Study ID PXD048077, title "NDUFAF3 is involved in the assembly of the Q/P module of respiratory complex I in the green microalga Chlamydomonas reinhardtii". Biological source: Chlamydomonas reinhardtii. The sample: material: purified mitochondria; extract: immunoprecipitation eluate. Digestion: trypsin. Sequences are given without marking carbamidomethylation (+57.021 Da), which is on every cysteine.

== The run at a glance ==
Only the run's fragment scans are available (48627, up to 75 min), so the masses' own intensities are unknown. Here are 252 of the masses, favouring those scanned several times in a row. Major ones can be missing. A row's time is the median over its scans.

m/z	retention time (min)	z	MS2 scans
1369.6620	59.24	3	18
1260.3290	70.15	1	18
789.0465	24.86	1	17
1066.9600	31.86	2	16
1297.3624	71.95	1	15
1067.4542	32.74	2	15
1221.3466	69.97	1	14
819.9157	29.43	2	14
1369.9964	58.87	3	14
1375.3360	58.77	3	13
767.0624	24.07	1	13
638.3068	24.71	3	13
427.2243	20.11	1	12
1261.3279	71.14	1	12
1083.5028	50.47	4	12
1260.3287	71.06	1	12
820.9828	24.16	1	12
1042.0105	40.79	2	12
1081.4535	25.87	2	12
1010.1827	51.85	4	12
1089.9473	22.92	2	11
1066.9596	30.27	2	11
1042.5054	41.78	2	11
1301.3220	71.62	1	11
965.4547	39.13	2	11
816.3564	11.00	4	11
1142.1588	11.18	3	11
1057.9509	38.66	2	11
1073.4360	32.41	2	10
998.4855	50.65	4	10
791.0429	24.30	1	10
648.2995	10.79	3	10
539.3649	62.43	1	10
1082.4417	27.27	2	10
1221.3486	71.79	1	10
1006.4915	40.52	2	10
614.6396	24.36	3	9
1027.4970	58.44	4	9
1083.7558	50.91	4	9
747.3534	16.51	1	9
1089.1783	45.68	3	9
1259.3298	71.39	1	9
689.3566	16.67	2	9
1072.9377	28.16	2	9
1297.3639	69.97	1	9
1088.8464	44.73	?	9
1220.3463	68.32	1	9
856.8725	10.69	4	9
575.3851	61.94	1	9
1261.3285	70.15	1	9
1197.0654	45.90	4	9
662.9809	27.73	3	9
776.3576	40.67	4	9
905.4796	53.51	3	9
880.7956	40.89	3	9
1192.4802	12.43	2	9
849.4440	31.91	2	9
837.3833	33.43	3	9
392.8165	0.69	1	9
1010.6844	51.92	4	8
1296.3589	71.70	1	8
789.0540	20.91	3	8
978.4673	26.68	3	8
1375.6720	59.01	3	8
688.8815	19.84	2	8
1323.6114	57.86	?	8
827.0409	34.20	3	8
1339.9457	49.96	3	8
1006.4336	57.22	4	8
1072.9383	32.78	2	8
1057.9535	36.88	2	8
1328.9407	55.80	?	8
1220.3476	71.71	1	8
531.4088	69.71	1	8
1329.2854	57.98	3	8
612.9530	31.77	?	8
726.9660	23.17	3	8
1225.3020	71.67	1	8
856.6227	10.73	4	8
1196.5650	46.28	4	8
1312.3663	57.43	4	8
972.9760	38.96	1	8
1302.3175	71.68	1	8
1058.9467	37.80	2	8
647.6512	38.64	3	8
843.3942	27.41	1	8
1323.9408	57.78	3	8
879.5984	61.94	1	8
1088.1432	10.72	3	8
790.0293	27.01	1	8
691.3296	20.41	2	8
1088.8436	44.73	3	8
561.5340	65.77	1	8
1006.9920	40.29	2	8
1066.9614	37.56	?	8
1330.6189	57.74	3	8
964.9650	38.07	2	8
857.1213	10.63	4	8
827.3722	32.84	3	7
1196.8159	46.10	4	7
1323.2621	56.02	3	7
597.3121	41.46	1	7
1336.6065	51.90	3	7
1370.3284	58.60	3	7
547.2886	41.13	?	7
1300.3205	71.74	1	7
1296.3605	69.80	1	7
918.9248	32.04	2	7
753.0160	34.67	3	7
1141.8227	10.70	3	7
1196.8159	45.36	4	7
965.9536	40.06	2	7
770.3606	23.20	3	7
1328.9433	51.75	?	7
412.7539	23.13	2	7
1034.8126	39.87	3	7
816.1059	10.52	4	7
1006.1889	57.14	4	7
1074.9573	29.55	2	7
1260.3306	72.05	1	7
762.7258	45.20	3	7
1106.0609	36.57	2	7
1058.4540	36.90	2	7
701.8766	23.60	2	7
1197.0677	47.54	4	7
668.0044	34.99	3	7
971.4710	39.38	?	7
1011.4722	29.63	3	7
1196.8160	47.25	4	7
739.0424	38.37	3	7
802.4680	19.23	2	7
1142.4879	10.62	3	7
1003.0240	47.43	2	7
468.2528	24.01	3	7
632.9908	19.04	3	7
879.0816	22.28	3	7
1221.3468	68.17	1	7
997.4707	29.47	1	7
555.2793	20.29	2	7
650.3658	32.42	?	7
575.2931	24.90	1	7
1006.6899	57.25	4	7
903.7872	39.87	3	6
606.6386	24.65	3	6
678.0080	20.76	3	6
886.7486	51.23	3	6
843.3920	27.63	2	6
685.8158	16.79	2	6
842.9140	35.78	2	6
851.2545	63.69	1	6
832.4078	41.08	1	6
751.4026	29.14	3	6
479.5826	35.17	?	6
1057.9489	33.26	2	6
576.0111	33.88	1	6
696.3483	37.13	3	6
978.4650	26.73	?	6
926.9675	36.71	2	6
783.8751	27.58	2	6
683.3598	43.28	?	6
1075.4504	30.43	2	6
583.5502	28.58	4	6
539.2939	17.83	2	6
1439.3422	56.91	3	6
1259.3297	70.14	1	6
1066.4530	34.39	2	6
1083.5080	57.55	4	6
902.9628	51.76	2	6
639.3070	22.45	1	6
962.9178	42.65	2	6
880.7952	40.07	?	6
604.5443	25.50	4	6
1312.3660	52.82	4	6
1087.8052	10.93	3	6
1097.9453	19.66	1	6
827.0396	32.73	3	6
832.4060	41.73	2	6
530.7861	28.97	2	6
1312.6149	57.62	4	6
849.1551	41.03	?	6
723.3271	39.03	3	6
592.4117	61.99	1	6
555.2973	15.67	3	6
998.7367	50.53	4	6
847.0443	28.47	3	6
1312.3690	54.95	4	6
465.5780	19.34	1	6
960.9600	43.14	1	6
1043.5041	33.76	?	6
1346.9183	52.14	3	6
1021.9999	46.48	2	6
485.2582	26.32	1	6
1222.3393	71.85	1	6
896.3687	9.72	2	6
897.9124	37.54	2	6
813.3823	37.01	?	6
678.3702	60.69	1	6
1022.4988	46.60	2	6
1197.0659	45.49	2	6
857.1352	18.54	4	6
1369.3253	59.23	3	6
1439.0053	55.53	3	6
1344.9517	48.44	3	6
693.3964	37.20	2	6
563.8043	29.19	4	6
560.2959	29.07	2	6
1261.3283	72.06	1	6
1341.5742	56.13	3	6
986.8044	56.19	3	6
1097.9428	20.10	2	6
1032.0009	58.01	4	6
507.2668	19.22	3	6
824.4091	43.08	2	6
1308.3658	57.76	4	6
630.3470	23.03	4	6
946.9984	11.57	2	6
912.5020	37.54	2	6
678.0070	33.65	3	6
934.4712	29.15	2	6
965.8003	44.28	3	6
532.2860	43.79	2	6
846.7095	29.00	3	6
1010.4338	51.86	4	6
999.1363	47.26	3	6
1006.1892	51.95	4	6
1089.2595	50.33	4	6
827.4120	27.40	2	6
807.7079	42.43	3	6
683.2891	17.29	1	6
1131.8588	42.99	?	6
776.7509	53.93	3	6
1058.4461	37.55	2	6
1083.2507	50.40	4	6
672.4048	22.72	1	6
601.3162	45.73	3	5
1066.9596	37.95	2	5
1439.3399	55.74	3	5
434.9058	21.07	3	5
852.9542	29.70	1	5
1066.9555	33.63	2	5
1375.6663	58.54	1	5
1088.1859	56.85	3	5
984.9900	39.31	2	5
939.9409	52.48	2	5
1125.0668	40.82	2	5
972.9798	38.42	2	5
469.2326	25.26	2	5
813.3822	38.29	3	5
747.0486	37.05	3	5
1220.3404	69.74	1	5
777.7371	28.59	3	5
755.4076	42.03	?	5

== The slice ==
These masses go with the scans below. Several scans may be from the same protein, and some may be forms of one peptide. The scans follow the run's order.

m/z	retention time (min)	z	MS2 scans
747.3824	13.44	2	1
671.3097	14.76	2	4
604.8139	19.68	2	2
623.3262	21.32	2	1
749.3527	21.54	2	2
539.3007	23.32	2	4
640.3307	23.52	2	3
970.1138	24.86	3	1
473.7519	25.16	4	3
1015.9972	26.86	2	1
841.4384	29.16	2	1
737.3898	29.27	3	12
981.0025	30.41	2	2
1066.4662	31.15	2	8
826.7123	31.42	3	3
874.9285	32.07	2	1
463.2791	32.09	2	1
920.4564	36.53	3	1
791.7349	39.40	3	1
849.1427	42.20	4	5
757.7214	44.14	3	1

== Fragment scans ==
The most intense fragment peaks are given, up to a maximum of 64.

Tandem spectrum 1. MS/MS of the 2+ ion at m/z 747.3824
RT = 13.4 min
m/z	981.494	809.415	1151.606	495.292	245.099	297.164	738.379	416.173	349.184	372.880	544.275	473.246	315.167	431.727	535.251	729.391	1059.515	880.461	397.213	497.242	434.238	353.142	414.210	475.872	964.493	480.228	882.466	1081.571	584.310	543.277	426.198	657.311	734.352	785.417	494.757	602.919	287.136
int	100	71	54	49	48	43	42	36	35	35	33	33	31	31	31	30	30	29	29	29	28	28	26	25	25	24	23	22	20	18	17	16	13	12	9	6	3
Rank 1: AAAEAVTAAGDAKYGK
Confidence: fairly high, 90%
From: Uncharacterized protein (CHLRE_24g755497v5, A0A2K3CN34)
Fragment assignments:
* 315.167 = internal DAK
* 349.184 = y3-H2O
* 431.727 = y9-H2O(2+)
* 495.292 = y4
* 738.379 = y7
* 809.415 = y8
* 981.494 = y10
* 1151.606 = y12

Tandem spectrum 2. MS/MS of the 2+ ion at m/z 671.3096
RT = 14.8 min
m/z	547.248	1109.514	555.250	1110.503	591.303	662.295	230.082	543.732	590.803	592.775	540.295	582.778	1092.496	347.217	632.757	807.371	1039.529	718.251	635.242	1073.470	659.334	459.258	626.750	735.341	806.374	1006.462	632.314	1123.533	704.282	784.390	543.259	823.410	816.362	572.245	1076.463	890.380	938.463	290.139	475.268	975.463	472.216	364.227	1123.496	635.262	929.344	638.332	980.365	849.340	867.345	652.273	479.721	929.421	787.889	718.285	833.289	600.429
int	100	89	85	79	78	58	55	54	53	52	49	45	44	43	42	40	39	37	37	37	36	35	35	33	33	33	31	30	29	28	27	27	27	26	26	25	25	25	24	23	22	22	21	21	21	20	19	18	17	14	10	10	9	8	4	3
Rank 1: AFKQYANDNGVD
Confidence: high, 99%
From: Immunoglobulin G-binding protein G (spg, P06654, Streptococcus sp.), a common contaminant
Fragment assignments:
* 290.139 = y3
* 475.268 = b4
* 555.250 = b10(2+)
* 638.332 = b5
* 662.295 = precursor-H2O(2+)
* 704.282 = y7
* 806.374 = b7-NH3
* 823.410 = b7
* 849.340 = y8-H2O
* 867.345 = y8
* 1092.496 = b10-NH3
* 1109.514 = b10
* 1123.496 = y10

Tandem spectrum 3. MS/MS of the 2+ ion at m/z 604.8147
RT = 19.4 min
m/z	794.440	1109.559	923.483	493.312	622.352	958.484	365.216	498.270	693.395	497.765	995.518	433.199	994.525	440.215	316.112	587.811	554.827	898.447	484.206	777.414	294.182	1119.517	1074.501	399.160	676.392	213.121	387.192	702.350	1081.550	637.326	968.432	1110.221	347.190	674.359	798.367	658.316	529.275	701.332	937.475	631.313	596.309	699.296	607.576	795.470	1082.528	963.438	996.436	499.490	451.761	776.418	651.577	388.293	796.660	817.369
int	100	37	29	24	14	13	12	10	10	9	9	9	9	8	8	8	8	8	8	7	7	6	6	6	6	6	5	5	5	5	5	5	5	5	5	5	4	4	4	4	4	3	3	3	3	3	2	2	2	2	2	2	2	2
Rank 1: VDAETAEKAFK
Confidence: high, 99%
From: Immunoglobulin G-binding protein G (spg, P06654, Streptococcus sp.), a common contaminant
Fragment assignments:
* 294.182 = y2
* 316.112 = internal DAE
* 365.216 = y3
* 493.312 = y4
* 497.765 = y9(2+)
* 498.270 = y9(2+) 13C
* 596.309 = precursor-NH3(2+)
* 622.352 = y5
* 693.395 = y6
* 776.418 = y7-H2O
* 777.414 = y7-NH3
* 794.440 = y7
* 923.483 = y8
* 994.525 = y9
* 1109.559 = y10

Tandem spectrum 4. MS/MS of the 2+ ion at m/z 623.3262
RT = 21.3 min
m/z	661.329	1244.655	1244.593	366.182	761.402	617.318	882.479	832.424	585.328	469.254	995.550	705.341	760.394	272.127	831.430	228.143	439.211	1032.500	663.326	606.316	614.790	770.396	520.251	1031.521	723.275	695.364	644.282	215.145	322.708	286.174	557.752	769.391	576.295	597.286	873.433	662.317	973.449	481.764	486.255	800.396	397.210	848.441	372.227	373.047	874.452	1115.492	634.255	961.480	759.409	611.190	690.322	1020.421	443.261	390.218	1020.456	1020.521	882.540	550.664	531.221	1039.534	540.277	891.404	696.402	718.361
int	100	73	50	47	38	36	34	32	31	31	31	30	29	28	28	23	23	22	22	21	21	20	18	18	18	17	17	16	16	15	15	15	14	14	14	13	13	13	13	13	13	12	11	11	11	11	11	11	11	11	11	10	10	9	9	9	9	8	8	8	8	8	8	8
Rank 1: TLAEAVAAEGSAR
Confidence: fairly high, 90%
From: Rhodanese domain-containing protein (CHLRE_09g416850v5, A0A2K3DG19)
Fragment assignments:
* 228.143 = y2-H2O
* 286.174 = b3
* 397.210 = b4-H2O
* 486.255 = b5
* 585.328 = b6
* 661.329 = y7
* 760.394 = y8
* 831.430 = y9
* 1031.521 = y11

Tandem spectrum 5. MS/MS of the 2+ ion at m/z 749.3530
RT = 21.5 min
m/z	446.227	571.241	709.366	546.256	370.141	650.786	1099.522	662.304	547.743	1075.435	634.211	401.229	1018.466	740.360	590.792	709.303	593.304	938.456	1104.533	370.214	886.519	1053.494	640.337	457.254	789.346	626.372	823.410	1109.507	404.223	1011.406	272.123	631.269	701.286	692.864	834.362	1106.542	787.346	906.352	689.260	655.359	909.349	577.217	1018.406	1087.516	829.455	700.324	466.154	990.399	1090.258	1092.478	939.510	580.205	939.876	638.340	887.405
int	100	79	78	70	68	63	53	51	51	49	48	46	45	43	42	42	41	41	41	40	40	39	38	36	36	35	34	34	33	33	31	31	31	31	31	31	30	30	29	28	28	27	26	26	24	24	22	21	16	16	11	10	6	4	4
Compared with scan 2, this peptide measures about 156.09 Da heavier. The peaks in common include that scan's b5, b7 and b10. Shifted by that mass: scan 2's y3 to 446.227 (y5 here).
Rank 1: AFKQYANDNGVDGV
Confidence: fairly high, 85%
Other possibilities: something else [very low, 15%]
From: Immunoglobulin G-binding protein G (spg, P06654, Streptococcus sp.), a common contaminant
Fragment assignments:
* 272.123 = y3-H2O
* 446.227 = y5
* 457.254 = b4-H2O
* 546.256 = b10-H2O(2+)
* 638.340 = b5
* 662.304 = b12(2+)
* 709.366 = b6
* 740.360 = precursor-H2O(2+)
* 789.346 = y8
* 823.410 = b7
* 938.456 = b8
* 1092.478 = b10-NH3
* 1109.507 = b10

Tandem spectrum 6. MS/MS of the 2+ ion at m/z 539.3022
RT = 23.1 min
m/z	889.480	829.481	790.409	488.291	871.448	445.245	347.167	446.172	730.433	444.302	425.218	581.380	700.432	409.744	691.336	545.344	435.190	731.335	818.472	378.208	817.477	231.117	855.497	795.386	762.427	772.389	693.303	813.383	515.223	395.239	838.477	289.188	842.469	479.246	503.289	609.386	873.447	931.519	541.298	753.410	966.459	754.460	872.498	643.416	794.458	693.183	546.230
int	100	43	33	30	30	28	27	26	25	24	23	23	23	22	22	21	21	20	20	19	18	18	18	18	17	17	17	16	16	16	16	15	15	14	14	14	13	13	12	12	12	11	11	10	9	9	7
Rank 1: FTEGQKVVIG
Confidence: high, 99%
From: Cytochrome b-c1 complex subunit Rieske, mitochondrial (risp, Q8HEB4)
Fragment assignments:
* 231.117 = b2-H2O
* 435.190 = b4
* 445.245 = b8(2+)
* 546.230 = b5-NH3
* 643.416 = y6
* 691.336 = b6
* 700.432 = y7
* 772.389 = b7-H2O
* 790.409 = b7
* 829.481 = y8
* 889.480 = b8

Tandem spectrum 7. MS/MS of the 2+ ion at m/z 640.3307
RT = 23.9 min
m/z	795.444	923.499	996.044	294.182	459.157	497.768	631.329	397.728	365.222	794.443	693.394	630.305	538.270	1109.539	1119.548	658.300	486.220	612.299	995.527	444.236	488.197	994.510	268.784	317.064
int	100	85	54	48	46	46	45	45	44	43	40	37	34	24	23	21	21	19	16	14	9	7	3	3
Relative to scan 3, the neutral mass is about 71.03 Da heavier. Recurring here: scan 3's y2, y3, y6, y7, y8, y9, y9(2+) and y10.
Rank 1: AVDAETAEKAFK
Confidence: high, 99%
From: Immunoglobulin G-binding protein G (spg, P06654, Streptococcus sp.), a common contaminant
Fragment assignments:
* 294.182 = y2
* 365.222 = y3
* 397.728 = y7(2+)
* 486.220 = b5
* 497.768 = y9(2+)
* 631.329 = precursor-H2O(2+)
* 658.300 = b7
* 693.394 = y6
* 794.443 = y7
* 923.499 = y8
* 994.510 = y9
* 1109.539 = y10

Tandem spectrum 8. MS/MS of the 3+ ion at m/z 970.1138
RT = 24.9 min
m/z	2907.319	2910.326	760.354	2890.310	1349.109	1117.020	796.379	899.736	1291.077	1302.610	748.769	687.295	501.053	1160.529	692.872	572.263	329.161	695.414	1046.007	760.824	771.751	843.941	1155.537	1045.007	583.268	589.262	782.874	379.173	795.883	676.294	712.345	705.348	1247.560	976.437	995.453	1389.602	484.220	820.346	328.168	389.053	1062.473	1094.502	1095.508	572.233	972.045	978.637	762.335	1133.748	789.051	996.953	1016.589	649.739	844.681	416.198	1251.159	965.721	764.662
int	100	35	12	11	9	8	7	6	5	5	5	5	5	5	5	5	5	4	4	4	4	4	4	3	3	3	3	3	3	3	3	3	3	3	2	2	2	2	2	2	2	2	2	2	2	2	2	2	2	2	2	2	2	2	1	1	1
Rank 1: NVNSSSSGSVDGGAVAPGEAAPHVNPEDMR
Confidence: fairly high, 90%
From: Methyltransferase type 11 domain-containing protein (CHLRE_12g529350v5, A0A2K3D4P7)
Fragment assignments:
* 328.168 = b3
* 484.220 = b5-H2O
* 572.233 = b6-NH3
* 583.268 = y10(2+)
* 589.262 = b6
* 676.294 = b7
* 760.354 = y14(2+)
* 795.883 = y15(2+)
* 820.346 = b9
* 995.453 = y20(2+)
* 1045.007 = y21(2+)
* 1094.502 = y9
* 1095.508 = y9 13C
* 1117.020 = y23(2+)
* 1160.529 = y24(2+)
* 1247.560 = y26(2+)
* 1291.077 = y27(2+)
* 1389.602 = b16

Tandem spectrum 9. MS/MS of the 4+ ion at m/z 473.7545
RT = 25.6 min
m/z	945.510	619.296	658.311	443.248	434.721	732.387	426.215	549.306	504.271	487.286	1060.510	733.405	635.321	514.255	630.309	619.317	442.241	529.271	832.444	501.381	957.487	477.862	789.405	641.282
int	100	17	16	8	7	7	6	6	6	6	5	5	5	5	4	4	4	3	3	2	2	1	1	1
Rank 1: unknown

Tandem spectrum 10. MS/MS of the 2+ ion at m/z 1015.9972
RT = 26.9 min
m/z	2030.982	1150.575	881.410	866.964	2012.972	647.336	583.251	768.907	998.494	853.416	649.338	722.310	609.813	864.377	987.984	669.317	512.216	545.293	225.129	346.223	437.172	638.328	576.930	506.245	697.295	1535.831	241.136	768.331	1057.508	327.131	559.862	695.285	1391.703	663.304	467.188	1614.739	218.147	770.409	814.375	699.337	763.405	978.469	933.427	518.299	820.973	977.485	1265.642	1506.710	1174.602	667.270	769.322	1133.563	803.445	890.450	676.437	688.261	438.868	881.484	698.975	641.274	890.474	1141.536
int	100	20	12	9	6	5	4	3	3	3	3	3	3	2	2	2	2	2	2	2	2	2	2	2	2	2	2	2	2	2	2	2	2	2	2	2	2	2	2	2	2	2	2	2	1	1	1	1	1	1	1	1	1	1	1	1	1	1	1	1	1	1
Rank 1: GPGGGEGAGGALPYSGVETAAGAK
Confidence: high, 99%
From: Heterokaryon incompatibility domain-containing protein (CHLRE_08g358564v5, A0A2K3DGA6)
Fragment assignments:
* 218.147 = y2
* 437.172 = b6-H2O
* 512.216 = b7
* 518.299 = y6
* 583.251 = b8
* 647.336 = y7
* 697.295 = b10
* 768.331 = b11
* 853.416 = y19(2+)
* 881.410 = b12
* 890.450 = y10
* 978.469 = b13
* 1133.563 = y12-NH3
* 1141.536 = b14
* 1150.575 = y12
* 1391.703 = y15
* 1614.739 = b19
* 2030.982 = precursor

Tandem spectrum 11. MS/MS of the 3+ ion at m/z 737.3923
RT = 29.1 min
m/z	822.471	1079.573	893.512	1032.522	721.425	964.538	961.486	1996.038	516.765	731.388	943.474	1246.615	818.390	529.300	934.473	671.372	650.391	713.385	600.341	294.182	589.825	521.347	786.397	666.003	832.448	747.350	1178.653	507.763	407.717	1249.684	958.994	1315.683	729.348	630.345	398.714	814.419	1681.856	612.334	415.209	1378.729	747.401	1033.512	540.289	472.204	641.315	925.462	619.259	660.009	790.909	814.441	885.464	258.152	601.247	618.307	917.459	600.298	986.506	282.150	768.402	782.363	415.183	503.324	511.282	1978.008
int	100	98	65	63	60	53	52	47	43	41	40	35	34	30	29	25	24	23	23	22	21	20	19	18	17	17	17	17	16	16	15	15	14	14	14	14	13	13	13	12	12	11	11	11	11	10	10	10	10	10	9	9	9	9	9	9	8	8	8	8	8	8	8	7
Rank 1: TLKGETTTEAVDAATAEKVFK
Confidence: high, 99%
From: Immunoglobulin G-binding protein G (spg, P06654, Streptococcus sp.), a common contaminant
Fragment assignments:
* 294.182 = y2
* 407.717 = b8-H2O(2+)
* 415.183 = internal EAVD
* 507.763 = b10-H2O(2+)
* 511.282 = b5-H2O
* 516.765 = b10(2+)
* 521.347 = y4
* 529.300 = b5
* 540.289 = y10(2+)
* 589.825 = y11(2+)
* 612.334 = b6-H2O
* 630.345 = b6
* 650.391 = y5
* 713.385 = b7-H2O
* 721.425 = y6
* 731.388 = b7
* 790.909 = y15(2+)
* 814.441 = b8-H2O
* 822.471 = y7
* 832.448 = b8
* 893.512 = y8
* 925.462 = y18-H2O(2+)
* 934.473 = y18(2+)
* 943.474 = b9-H2O
* 958.994 = b19(2+)
* 961.486 = b9
* 964.538 = y9
* 1032.522 = b10
* 1079.573 = y10
* 1178.653 = y11
* 1246.615 = b12
* 1249.684 = y12
* 1378.729 = y13
* 1681.856 = y16
* 1978.008 = y19-H2O
* 1996.038 = y19

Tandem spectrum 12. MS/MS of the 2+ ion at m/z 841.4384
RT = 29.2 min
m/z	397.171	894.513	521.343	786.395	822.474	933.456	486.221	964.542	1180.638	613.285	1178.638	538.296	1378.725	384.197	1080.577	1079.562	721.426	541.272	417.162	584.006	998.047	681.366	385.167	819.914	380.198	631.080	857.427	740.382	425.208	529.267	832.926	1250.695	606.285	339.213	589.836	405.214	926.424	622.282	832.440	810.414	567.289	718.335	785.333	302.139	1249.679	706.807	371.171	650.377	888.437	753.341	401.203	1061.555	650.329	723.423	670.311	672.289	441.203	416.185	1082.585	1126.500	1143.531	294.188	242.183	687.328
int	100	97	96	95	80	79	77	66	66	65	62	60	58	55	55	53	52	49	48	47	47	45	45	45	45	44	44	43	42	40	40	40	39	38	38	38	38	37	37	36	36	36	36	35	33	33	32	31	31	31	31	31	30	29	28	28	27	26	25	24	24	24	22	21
Compared with scan 11, this peptide measures about 528.29 Da lighter. Shared peaks include scan 11's y6, y7, y9, y10, y11, y11(2+), y12 and y13. Shifted by that mass: that scan's b12 to 718.335 (b7 here).
Rank 1: TTTEAVDAATAEKVFK
Confidence: high, 99%
From: Immunoglobulin G-binding protein G (spg, P06654, Streptococcus sp.), a common contaminant
Fragment assignments:
* 401.203 = internal TEAV
* 486.221 = b5-H2O
* 521.343 = y4
* 589.836 = y11(2+)
* 650.377 = y5
* 718.335 = b7
* 721.426 = y6
* 740.382 = y14(2+)
* 822.474 = y7
* 832.440 = precursor-H2O(2+)
* 832.926 = precursor-NH3(2+)
* 964.542 = y9
* 1061.555 = y10-H2O
* 1079.562 = y10
* 1143.531 = b12-H2O
* 1178.638 = y11
* 1249.679 = y12
* 1378.725 = y13

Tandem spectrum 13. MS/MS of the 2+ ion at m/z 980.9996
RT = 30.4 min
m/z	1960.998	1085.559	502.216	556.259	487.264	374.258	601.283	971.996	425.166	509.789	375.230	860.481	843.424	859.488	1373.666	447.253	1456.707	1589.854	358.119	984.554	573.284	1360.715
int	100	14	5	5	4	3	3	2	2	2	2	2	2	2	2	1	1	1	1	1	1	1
Rank 1: SDAVEVFKPETGLTPTNR
Confidence: low, 60%
Other possibilities: something else [low, 40%]
From: Cytochrome b-c1 complex subunit Rieske, mitochondrial (risp, Q8HEB4), if the peptide is right
Fragment assignments:
* 487.264 = y4
* 502.216 = b5
* 573.284 = a6
* 601.283 = b6
* 971.996 = precursor-H2O(2+)
* 1085.559 = y10
* 1360.715 = y12
* 1456.707 = b14-H2O
* 1960.998 = precursor

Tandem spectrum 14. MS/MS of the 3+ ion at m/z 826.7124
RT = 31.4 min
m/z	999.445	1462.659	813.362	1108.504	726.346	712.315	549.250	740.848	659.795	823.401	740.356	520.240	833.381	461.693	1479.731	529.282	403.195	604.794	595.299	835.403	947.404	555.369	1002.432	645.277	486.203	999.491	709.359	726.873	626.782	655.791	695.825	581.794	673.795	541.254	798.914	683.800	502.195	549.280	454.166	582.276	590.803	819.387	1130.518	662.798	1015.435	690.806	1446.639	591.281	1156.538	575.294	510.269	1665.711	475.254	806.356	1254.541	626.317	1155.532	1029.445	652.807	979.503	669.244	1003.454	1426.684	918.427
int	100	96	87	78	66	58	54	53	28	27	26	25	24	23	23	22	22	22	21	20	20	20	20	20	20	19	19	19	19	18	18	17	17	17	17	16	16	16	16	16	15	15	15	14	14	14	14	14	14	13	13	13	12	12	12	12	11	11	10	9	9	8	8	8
Rank 1: AFKQYANDNGVDGVWTYDDATK
Confidence: high, 99%
From: Immunoglobulin G-binding protein G (spg, P06654, Streptococcus sp.), a common contaminant
Fragment assignments:
* 541.254 = y9-NH3(2+)
* 549.250 = y5
* 604.794 = b11(2+)
* 626.782 = y11-H2O(2+)
* 690.806 = b13(2+)
* 709.359 = b6
* 712.315 = y6
* 740.356 = b14(2+)
* 813.362 = y7
* 823.401 = b7
* 833.381 = b15(2+)
* 999.445 = y8
* 1002.432 = y18(2+)
* 1130.518 = y20(2+)
* 1155.532 = y10
* 1156.538 = y10 13C
* 1462.659 = b14-NH3

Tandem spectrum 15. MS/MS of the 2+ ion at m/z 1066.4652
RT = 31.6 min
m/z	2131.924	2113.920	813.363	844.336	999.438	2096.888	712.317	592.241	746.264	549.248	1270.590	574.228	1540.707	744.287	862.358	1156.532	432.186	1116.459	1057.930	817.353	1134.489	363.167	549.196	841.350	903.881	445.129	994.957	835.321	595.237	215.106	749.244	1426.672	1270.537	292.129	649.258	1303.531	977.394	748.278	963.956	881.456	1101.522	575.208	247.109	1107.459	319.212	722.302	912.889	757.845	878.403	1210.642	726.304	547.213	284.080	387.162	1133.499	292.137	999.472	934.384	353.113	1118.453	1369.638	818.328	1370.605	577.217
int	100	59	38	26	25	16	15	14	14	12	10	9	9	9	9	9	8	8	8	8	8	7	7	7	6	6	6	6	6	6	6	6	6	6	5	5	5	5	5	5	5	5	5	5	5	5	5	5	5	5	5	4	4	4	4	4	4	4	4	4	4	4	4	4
Against scan 14, this peptide measures about 346.20 Da lighter. Recurring here: scan 14's y5, y6, y7 and y8. Moved by the same mass: that scan's b6 to 363.167 (b3 here).
Rank 1: QYANDNGVDGVWTYDDATK
Confidence: high, 99%
From: Immunoglobulin G-binding protein G (spg, P06654, Streptococcus sp.), a common contaminant
Fragment assignments:
* 292.129 = b2
* 363.167 = b3
* 549.248 = y5
* 574.228 = b5-H2O
* 575.208 = b5-NH3
* 592.241 = b5
* 712.317 = y6
* 746.264 = b7-NH3
* 813.363 = y7
* 862.358 = b8
* 977.394 = b9
* 999.438 = y8
* 1057.930 = precursor-NH3(2+)
* 1116.459 = b11-NH3
* 1133.499 = b11
* 1270.537 = y11
* 1369.638 = y12
* 1426.672 = y13
* 1540.707 = y14
* 2131.924 = precursor

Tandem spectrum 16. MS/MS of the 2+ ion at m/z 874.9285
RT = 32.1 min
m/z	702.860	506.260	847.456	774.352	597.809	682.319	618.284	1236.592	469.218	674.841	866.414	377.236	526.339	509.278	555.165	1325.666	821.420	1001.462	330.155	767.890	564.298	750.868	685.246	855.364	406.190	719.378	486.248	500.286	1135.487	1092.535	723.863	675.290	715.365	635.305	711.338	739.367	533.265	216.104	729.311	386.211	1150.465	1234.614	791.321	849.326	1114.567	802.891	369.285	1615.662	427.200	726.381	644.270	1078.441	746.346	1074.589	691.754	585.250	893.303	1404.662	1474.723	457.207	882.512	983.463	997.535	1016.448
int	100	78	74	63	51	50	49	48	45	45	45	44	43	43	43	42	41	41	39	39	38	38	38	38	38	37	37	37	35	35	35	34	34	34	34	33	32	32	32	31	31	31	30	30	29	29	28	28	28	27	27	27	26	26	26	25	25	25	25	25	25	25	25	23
Rank 1: GASVAECVQVIESAGGSK
Confidence: fairly high, 90%
From: Uncharacterized protein (CHLRE_08g379200v5, A8IZ88)
Fragment assignments:
* 216.104 = b3
* 386.211 = b5
* 506.260 = y6
* 618.284 = y7-NH3
* 635.305 = y7
* 675.290 = b7
* 682.319 = y13(2+)
* 774.352 = b8
* 847.456 = y9
* 866.414 = precursor-NH3(2+)
* 983.463 = b10-H2O
* 1001.462 = b10
* 1074.589 = y11
* 1114.567 = b11
* 1234.614 = y12

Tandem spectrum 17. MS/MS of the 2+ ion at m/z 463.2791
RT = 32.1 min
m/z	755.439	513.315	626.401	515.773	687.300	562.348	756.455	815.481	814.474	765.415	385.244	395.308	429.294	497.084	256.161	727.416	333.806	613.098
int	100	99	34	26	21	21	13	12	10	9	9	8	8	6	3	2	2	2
Rank 1: GLELLQPR
Confidence: fairly high, 90%
From: Heterokaryon incompatibility domain-containing protein (CHLRE_08g358564v5, A0A2K3DGA6)
Fragment assignments:
* 513.315 = y4
* 626.401 = y5
* 755.439 = y6

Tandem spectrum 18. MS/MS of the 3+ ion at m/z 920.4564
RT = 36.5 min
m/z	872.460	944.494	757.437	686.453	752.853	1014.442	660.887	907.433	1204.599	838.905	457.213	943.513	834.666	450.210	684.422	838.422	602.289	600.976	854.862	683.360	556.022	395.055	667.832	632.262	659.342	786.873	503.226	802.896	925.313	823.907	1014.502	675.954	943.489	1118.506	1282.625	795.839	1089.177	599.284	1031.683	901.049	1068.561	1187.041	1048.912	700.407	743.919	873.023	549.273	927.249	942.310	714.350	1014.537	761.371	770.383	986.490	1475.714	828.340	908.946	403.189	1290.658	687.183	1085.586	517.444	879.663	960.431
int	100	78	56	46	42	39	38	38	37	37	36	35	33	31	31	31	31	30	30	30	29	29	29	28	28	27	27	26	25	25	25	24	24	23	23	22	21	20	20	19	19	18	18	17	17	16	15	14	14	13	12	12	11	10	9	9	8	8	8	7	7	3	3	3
Rank 1: VASYQAASGALGQEAAQAAAADGGGGAALVR
Confidence: fairly high, 90%
From: Heterokaryon incompatibility domain-containing protein (CHLRE_08g358564v5, A0A2K3DGA6)
Fragment assignments:
* 549.273 = b5
* 602.289 = b6-H2O
* 700.407 = y8
* 757.437 = y9
* 872.460 = y10
* 943.489 = y11
* 1014.537 = y12
* 1068.561 = y13-NH3
* 1085.586 = y13
* 1204.599 = b13
* 1475.714 = b16

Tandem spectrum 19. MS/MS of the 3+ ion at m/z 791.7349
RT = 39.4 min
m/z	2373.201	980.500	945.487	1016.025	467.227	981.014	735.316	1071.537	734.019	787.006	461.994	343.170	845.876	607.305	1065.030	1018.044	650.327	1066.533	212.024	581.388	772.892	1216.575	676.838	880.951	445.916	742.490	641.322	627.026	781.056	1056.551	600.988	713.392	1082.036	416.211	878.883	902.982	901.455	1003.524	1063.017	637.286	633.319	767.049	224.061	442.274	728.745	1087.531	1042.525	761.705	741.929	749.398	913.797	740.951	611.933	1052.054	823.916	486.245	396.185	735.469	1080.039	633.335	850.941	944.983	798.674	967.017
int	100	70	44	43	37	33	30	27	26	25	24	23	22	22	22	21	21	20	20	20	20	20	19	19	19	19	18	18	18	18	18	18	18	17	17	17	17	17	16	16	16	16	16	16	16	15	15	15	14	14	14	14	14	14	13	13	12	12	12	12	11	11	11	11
Rank 1: EAAAAASTGVEAAKAAAEAVTAAGDAK
Confidence: fairly high, 90%
From: Uncharacterized protein (CHLRE_24g755497v5, A0A2K3CN34)
Fragment assignments:
* 396.185 = b5-H2O
* 467.227 = b6-H2O
* 633.319 = y7
* 641.322 = b15-H2O(2+)
* 650.327 = b15(2+)
* 676.838 = b16-H2O(2+)
* 772.892 = y17(2+)
* 850.941 = y19(2+)
* 901.455 = y20(2+)
* 944.983 = y21(2+)
* 980.500 = y22(2+)
* 1016.025 = y23(2+)
* 1042.525 = y24-H2O(2+)

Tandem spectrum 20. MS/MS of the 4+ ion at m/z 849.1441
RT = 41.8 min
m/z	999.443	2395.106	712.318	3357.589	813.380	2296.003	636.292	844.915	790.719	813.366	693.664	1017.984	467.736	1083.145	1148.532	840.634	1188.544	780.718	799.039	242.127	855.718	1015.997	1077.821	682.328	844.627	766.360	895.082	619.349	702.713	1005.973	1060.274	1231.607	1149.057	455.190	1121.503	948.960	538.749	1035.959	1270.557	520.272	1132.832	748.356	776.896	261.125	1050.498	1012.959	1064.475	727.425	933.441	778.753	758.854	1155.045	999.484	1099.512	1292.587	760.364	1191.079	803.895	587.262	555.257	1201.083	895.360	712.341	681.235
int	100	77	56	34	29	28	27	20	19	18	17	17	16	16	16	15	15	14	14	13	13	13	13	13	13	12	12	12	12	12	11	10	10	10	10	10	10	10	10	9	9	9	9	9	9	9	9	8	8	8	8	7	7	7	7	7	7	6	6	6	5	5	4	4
Against scan 14, the neutral mass is about 915.43 Da heavier. Recurring here: that scan's y6, y7 and y8. Shifted by that mass, divided by the ion's charge: scan 14's b13(2+) to 1148.532 (b22(2+) here).
Rank 1: AVDAETAEKAFKQYANDN[Deamidated]GVDGVWTYDDATK
Confidence: medium, 65%
Other possibilities: AVDAETAEKAFKQYAN[Deamidated]DNGVDGVWTYDDATK [very low, 20%]; something else [very low, 15%]
From: Immunoglobulin G-binding protein G (spg, P06654, Streptococcus sp.), a common contaminant
Fragment assignments (best match):
* 587.262 = b6
* 712.318 = y6
* 776.896 = b14(2+)
* 799.039 = b23(3+)
* 803.895 = b15-NH3(2+)
* 813.366 = y7
* 844.627 = precursor-H2O(4+)
* 999.443 = y8
* 1012.959 = b19(2+)
* 1083.145 = b30(3+)
* 1148.532 = b22(2+)
* 1270.557 = y11
* 2296.003 = b22
* 2395.106 = b23

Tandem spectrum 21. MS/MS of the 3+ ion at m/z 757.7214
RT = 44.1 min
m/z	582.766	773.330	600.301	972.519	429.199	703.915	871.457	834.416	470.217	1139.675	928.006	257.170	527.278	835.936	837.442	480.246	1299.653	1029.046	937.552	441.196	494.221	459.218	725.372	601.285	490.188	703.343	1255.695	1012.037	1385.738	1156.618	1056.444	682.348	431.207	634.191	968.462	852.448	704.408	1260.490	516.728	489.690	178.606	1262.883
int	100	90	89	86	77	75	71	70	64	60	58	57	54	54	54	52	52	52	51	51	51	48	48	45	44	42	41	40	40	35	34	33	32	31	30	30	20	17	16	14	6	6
Rank 1: TDAEIAQSAEVALSELRDPQK
Confidence: fairly high, 90%
From: Cytochrome b-c1 complex subunit Rieske, mitochondrial (risp, Q8HEB4)
Fragment assignments:
* 429.199 = internal DAEI
* 470.217 = y4-NH3
* 601.285 = b6
* 835.936 = y15(2+)
* 871.457 = y16(2+)
* 928.006 = y17(2+)
* 972.519 = y8
* 1156.618 = y10
* 1255.695 = y11
* 1299.653 = b13

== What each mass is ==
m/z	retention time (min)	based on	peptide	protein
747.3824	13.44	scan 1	AAAEAVTAAGDAKYGK	Uncharacterized protein (A0A2K3CN34)
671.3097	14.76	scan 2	AFKQYANDNGVD	spg of Streptococcus sp., a contaminant
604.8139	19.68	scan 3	VDAETAEKAFK	spg of Streptococcus sp., a contaminant
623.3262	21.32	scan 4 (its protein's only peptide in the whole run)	TLAEAVAAEGSAR	Rhodanese domain-containing protein (A0A2K3DG19) (rests on one peptide)
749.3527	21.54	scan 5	AFKQYANDNGVDGV	spg of Streptococcus sp., a contaminant
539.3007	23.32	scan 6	FTEGQKVVIG	risp
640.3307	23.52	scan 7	AVDAETAEKAFK	spg of Streptococcus sp., a contaminant
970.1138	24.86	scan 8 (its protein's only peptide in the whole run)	NVNSSSSGSVDGGAVAPGEAAPHVNPEDMR	Methyltransferase type 11 domain-containing protein (A0A2K3D4P7) (rests on one peptide)
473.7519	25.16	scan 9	unknown	-
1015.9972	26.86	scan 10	GPGGGEGAGGALPYSGVETAAGAK	Heterokaryon incompatibility domain-containing protein (A0A2K3DGA6)
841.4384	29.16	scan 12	TTTEAVDAATAEKVFK	spg of Streptococcus sp., a contaminant
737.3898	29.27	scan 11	TLKGETTTEAVDAATAEKVFK	spg of Streptococcus sp., a contaminant
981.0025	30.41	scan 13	SDAVEVFKPETGLTPTNR (uncertain)	risp, if the peptide is right
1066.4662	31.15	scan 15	QYANDNGVDGVWTYDDATK	spg of Streptococcus sp., a contaminant
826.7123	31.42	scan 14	AFKQYANDNGVDGVWTYDDATK	spg of Streptococcus sp., a contaminant
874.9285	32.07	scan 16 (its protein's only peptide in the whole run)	GASVAECVQVIESAGGSK	Uncharacterized protein (A8IZ88) (rests on one peptide)
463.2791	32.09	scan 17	GLELLQPR	Heterokaryon incompatibility domain-containing protein (A0A2K3DGA6)
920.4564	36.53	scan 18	VASYQAASGALGQEAAQAAAADGGGGAALVR	Heterokaryon incompatibility domain-containing protein (A0A2K3DGA6)
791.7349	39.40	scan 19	EAAAAASTGVEAAKAAAEAVTAAGDAK	Uncharacterized protein (A0A2K3CN34)
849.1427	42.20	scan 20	AVDAETAEKAFKQYANDN[Deamidated]GVDGVWTYDDATK (site uncertain)	spg of Streptococcus sp., a contaminant
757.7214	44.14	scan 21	TDAEIAQSAEVALSELRDPQK	risp

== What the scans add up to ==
- Scans 1 and 19: 2 peptides of Uncharacterized protein (CHLRE_24g755497v5, A0A2K3CN34). These scans cover residues 187-216 of its 358 residues.
- Scans 2, 3, 5, 7, 11, 12, 14, 15 and 20: 9 peptides of Immunoglobulin G-binding protein G (spg, P06654, Streptococcus sp.), a common contaminant. These scans cover residues 237-257 and 316-346 of its 448 residues.
- Scans 6 and 21: 2 peptides of Cytochrome b-c1 complex subunit Rieske, mitochondrial (risp, Q8HEB4). These scans cover residues 168-188 and 253-262 of its 262 residues. Scan 13 may belong here too.
- Scans 10, 17 and 18: 3 peptides of Heterokaryon incompatibility domain-containing protein (CHLRE_08g358564v5, A0A2K3DGA6). These scans cover residues 411-418, 458-488 and 836-859 of its 878 residues.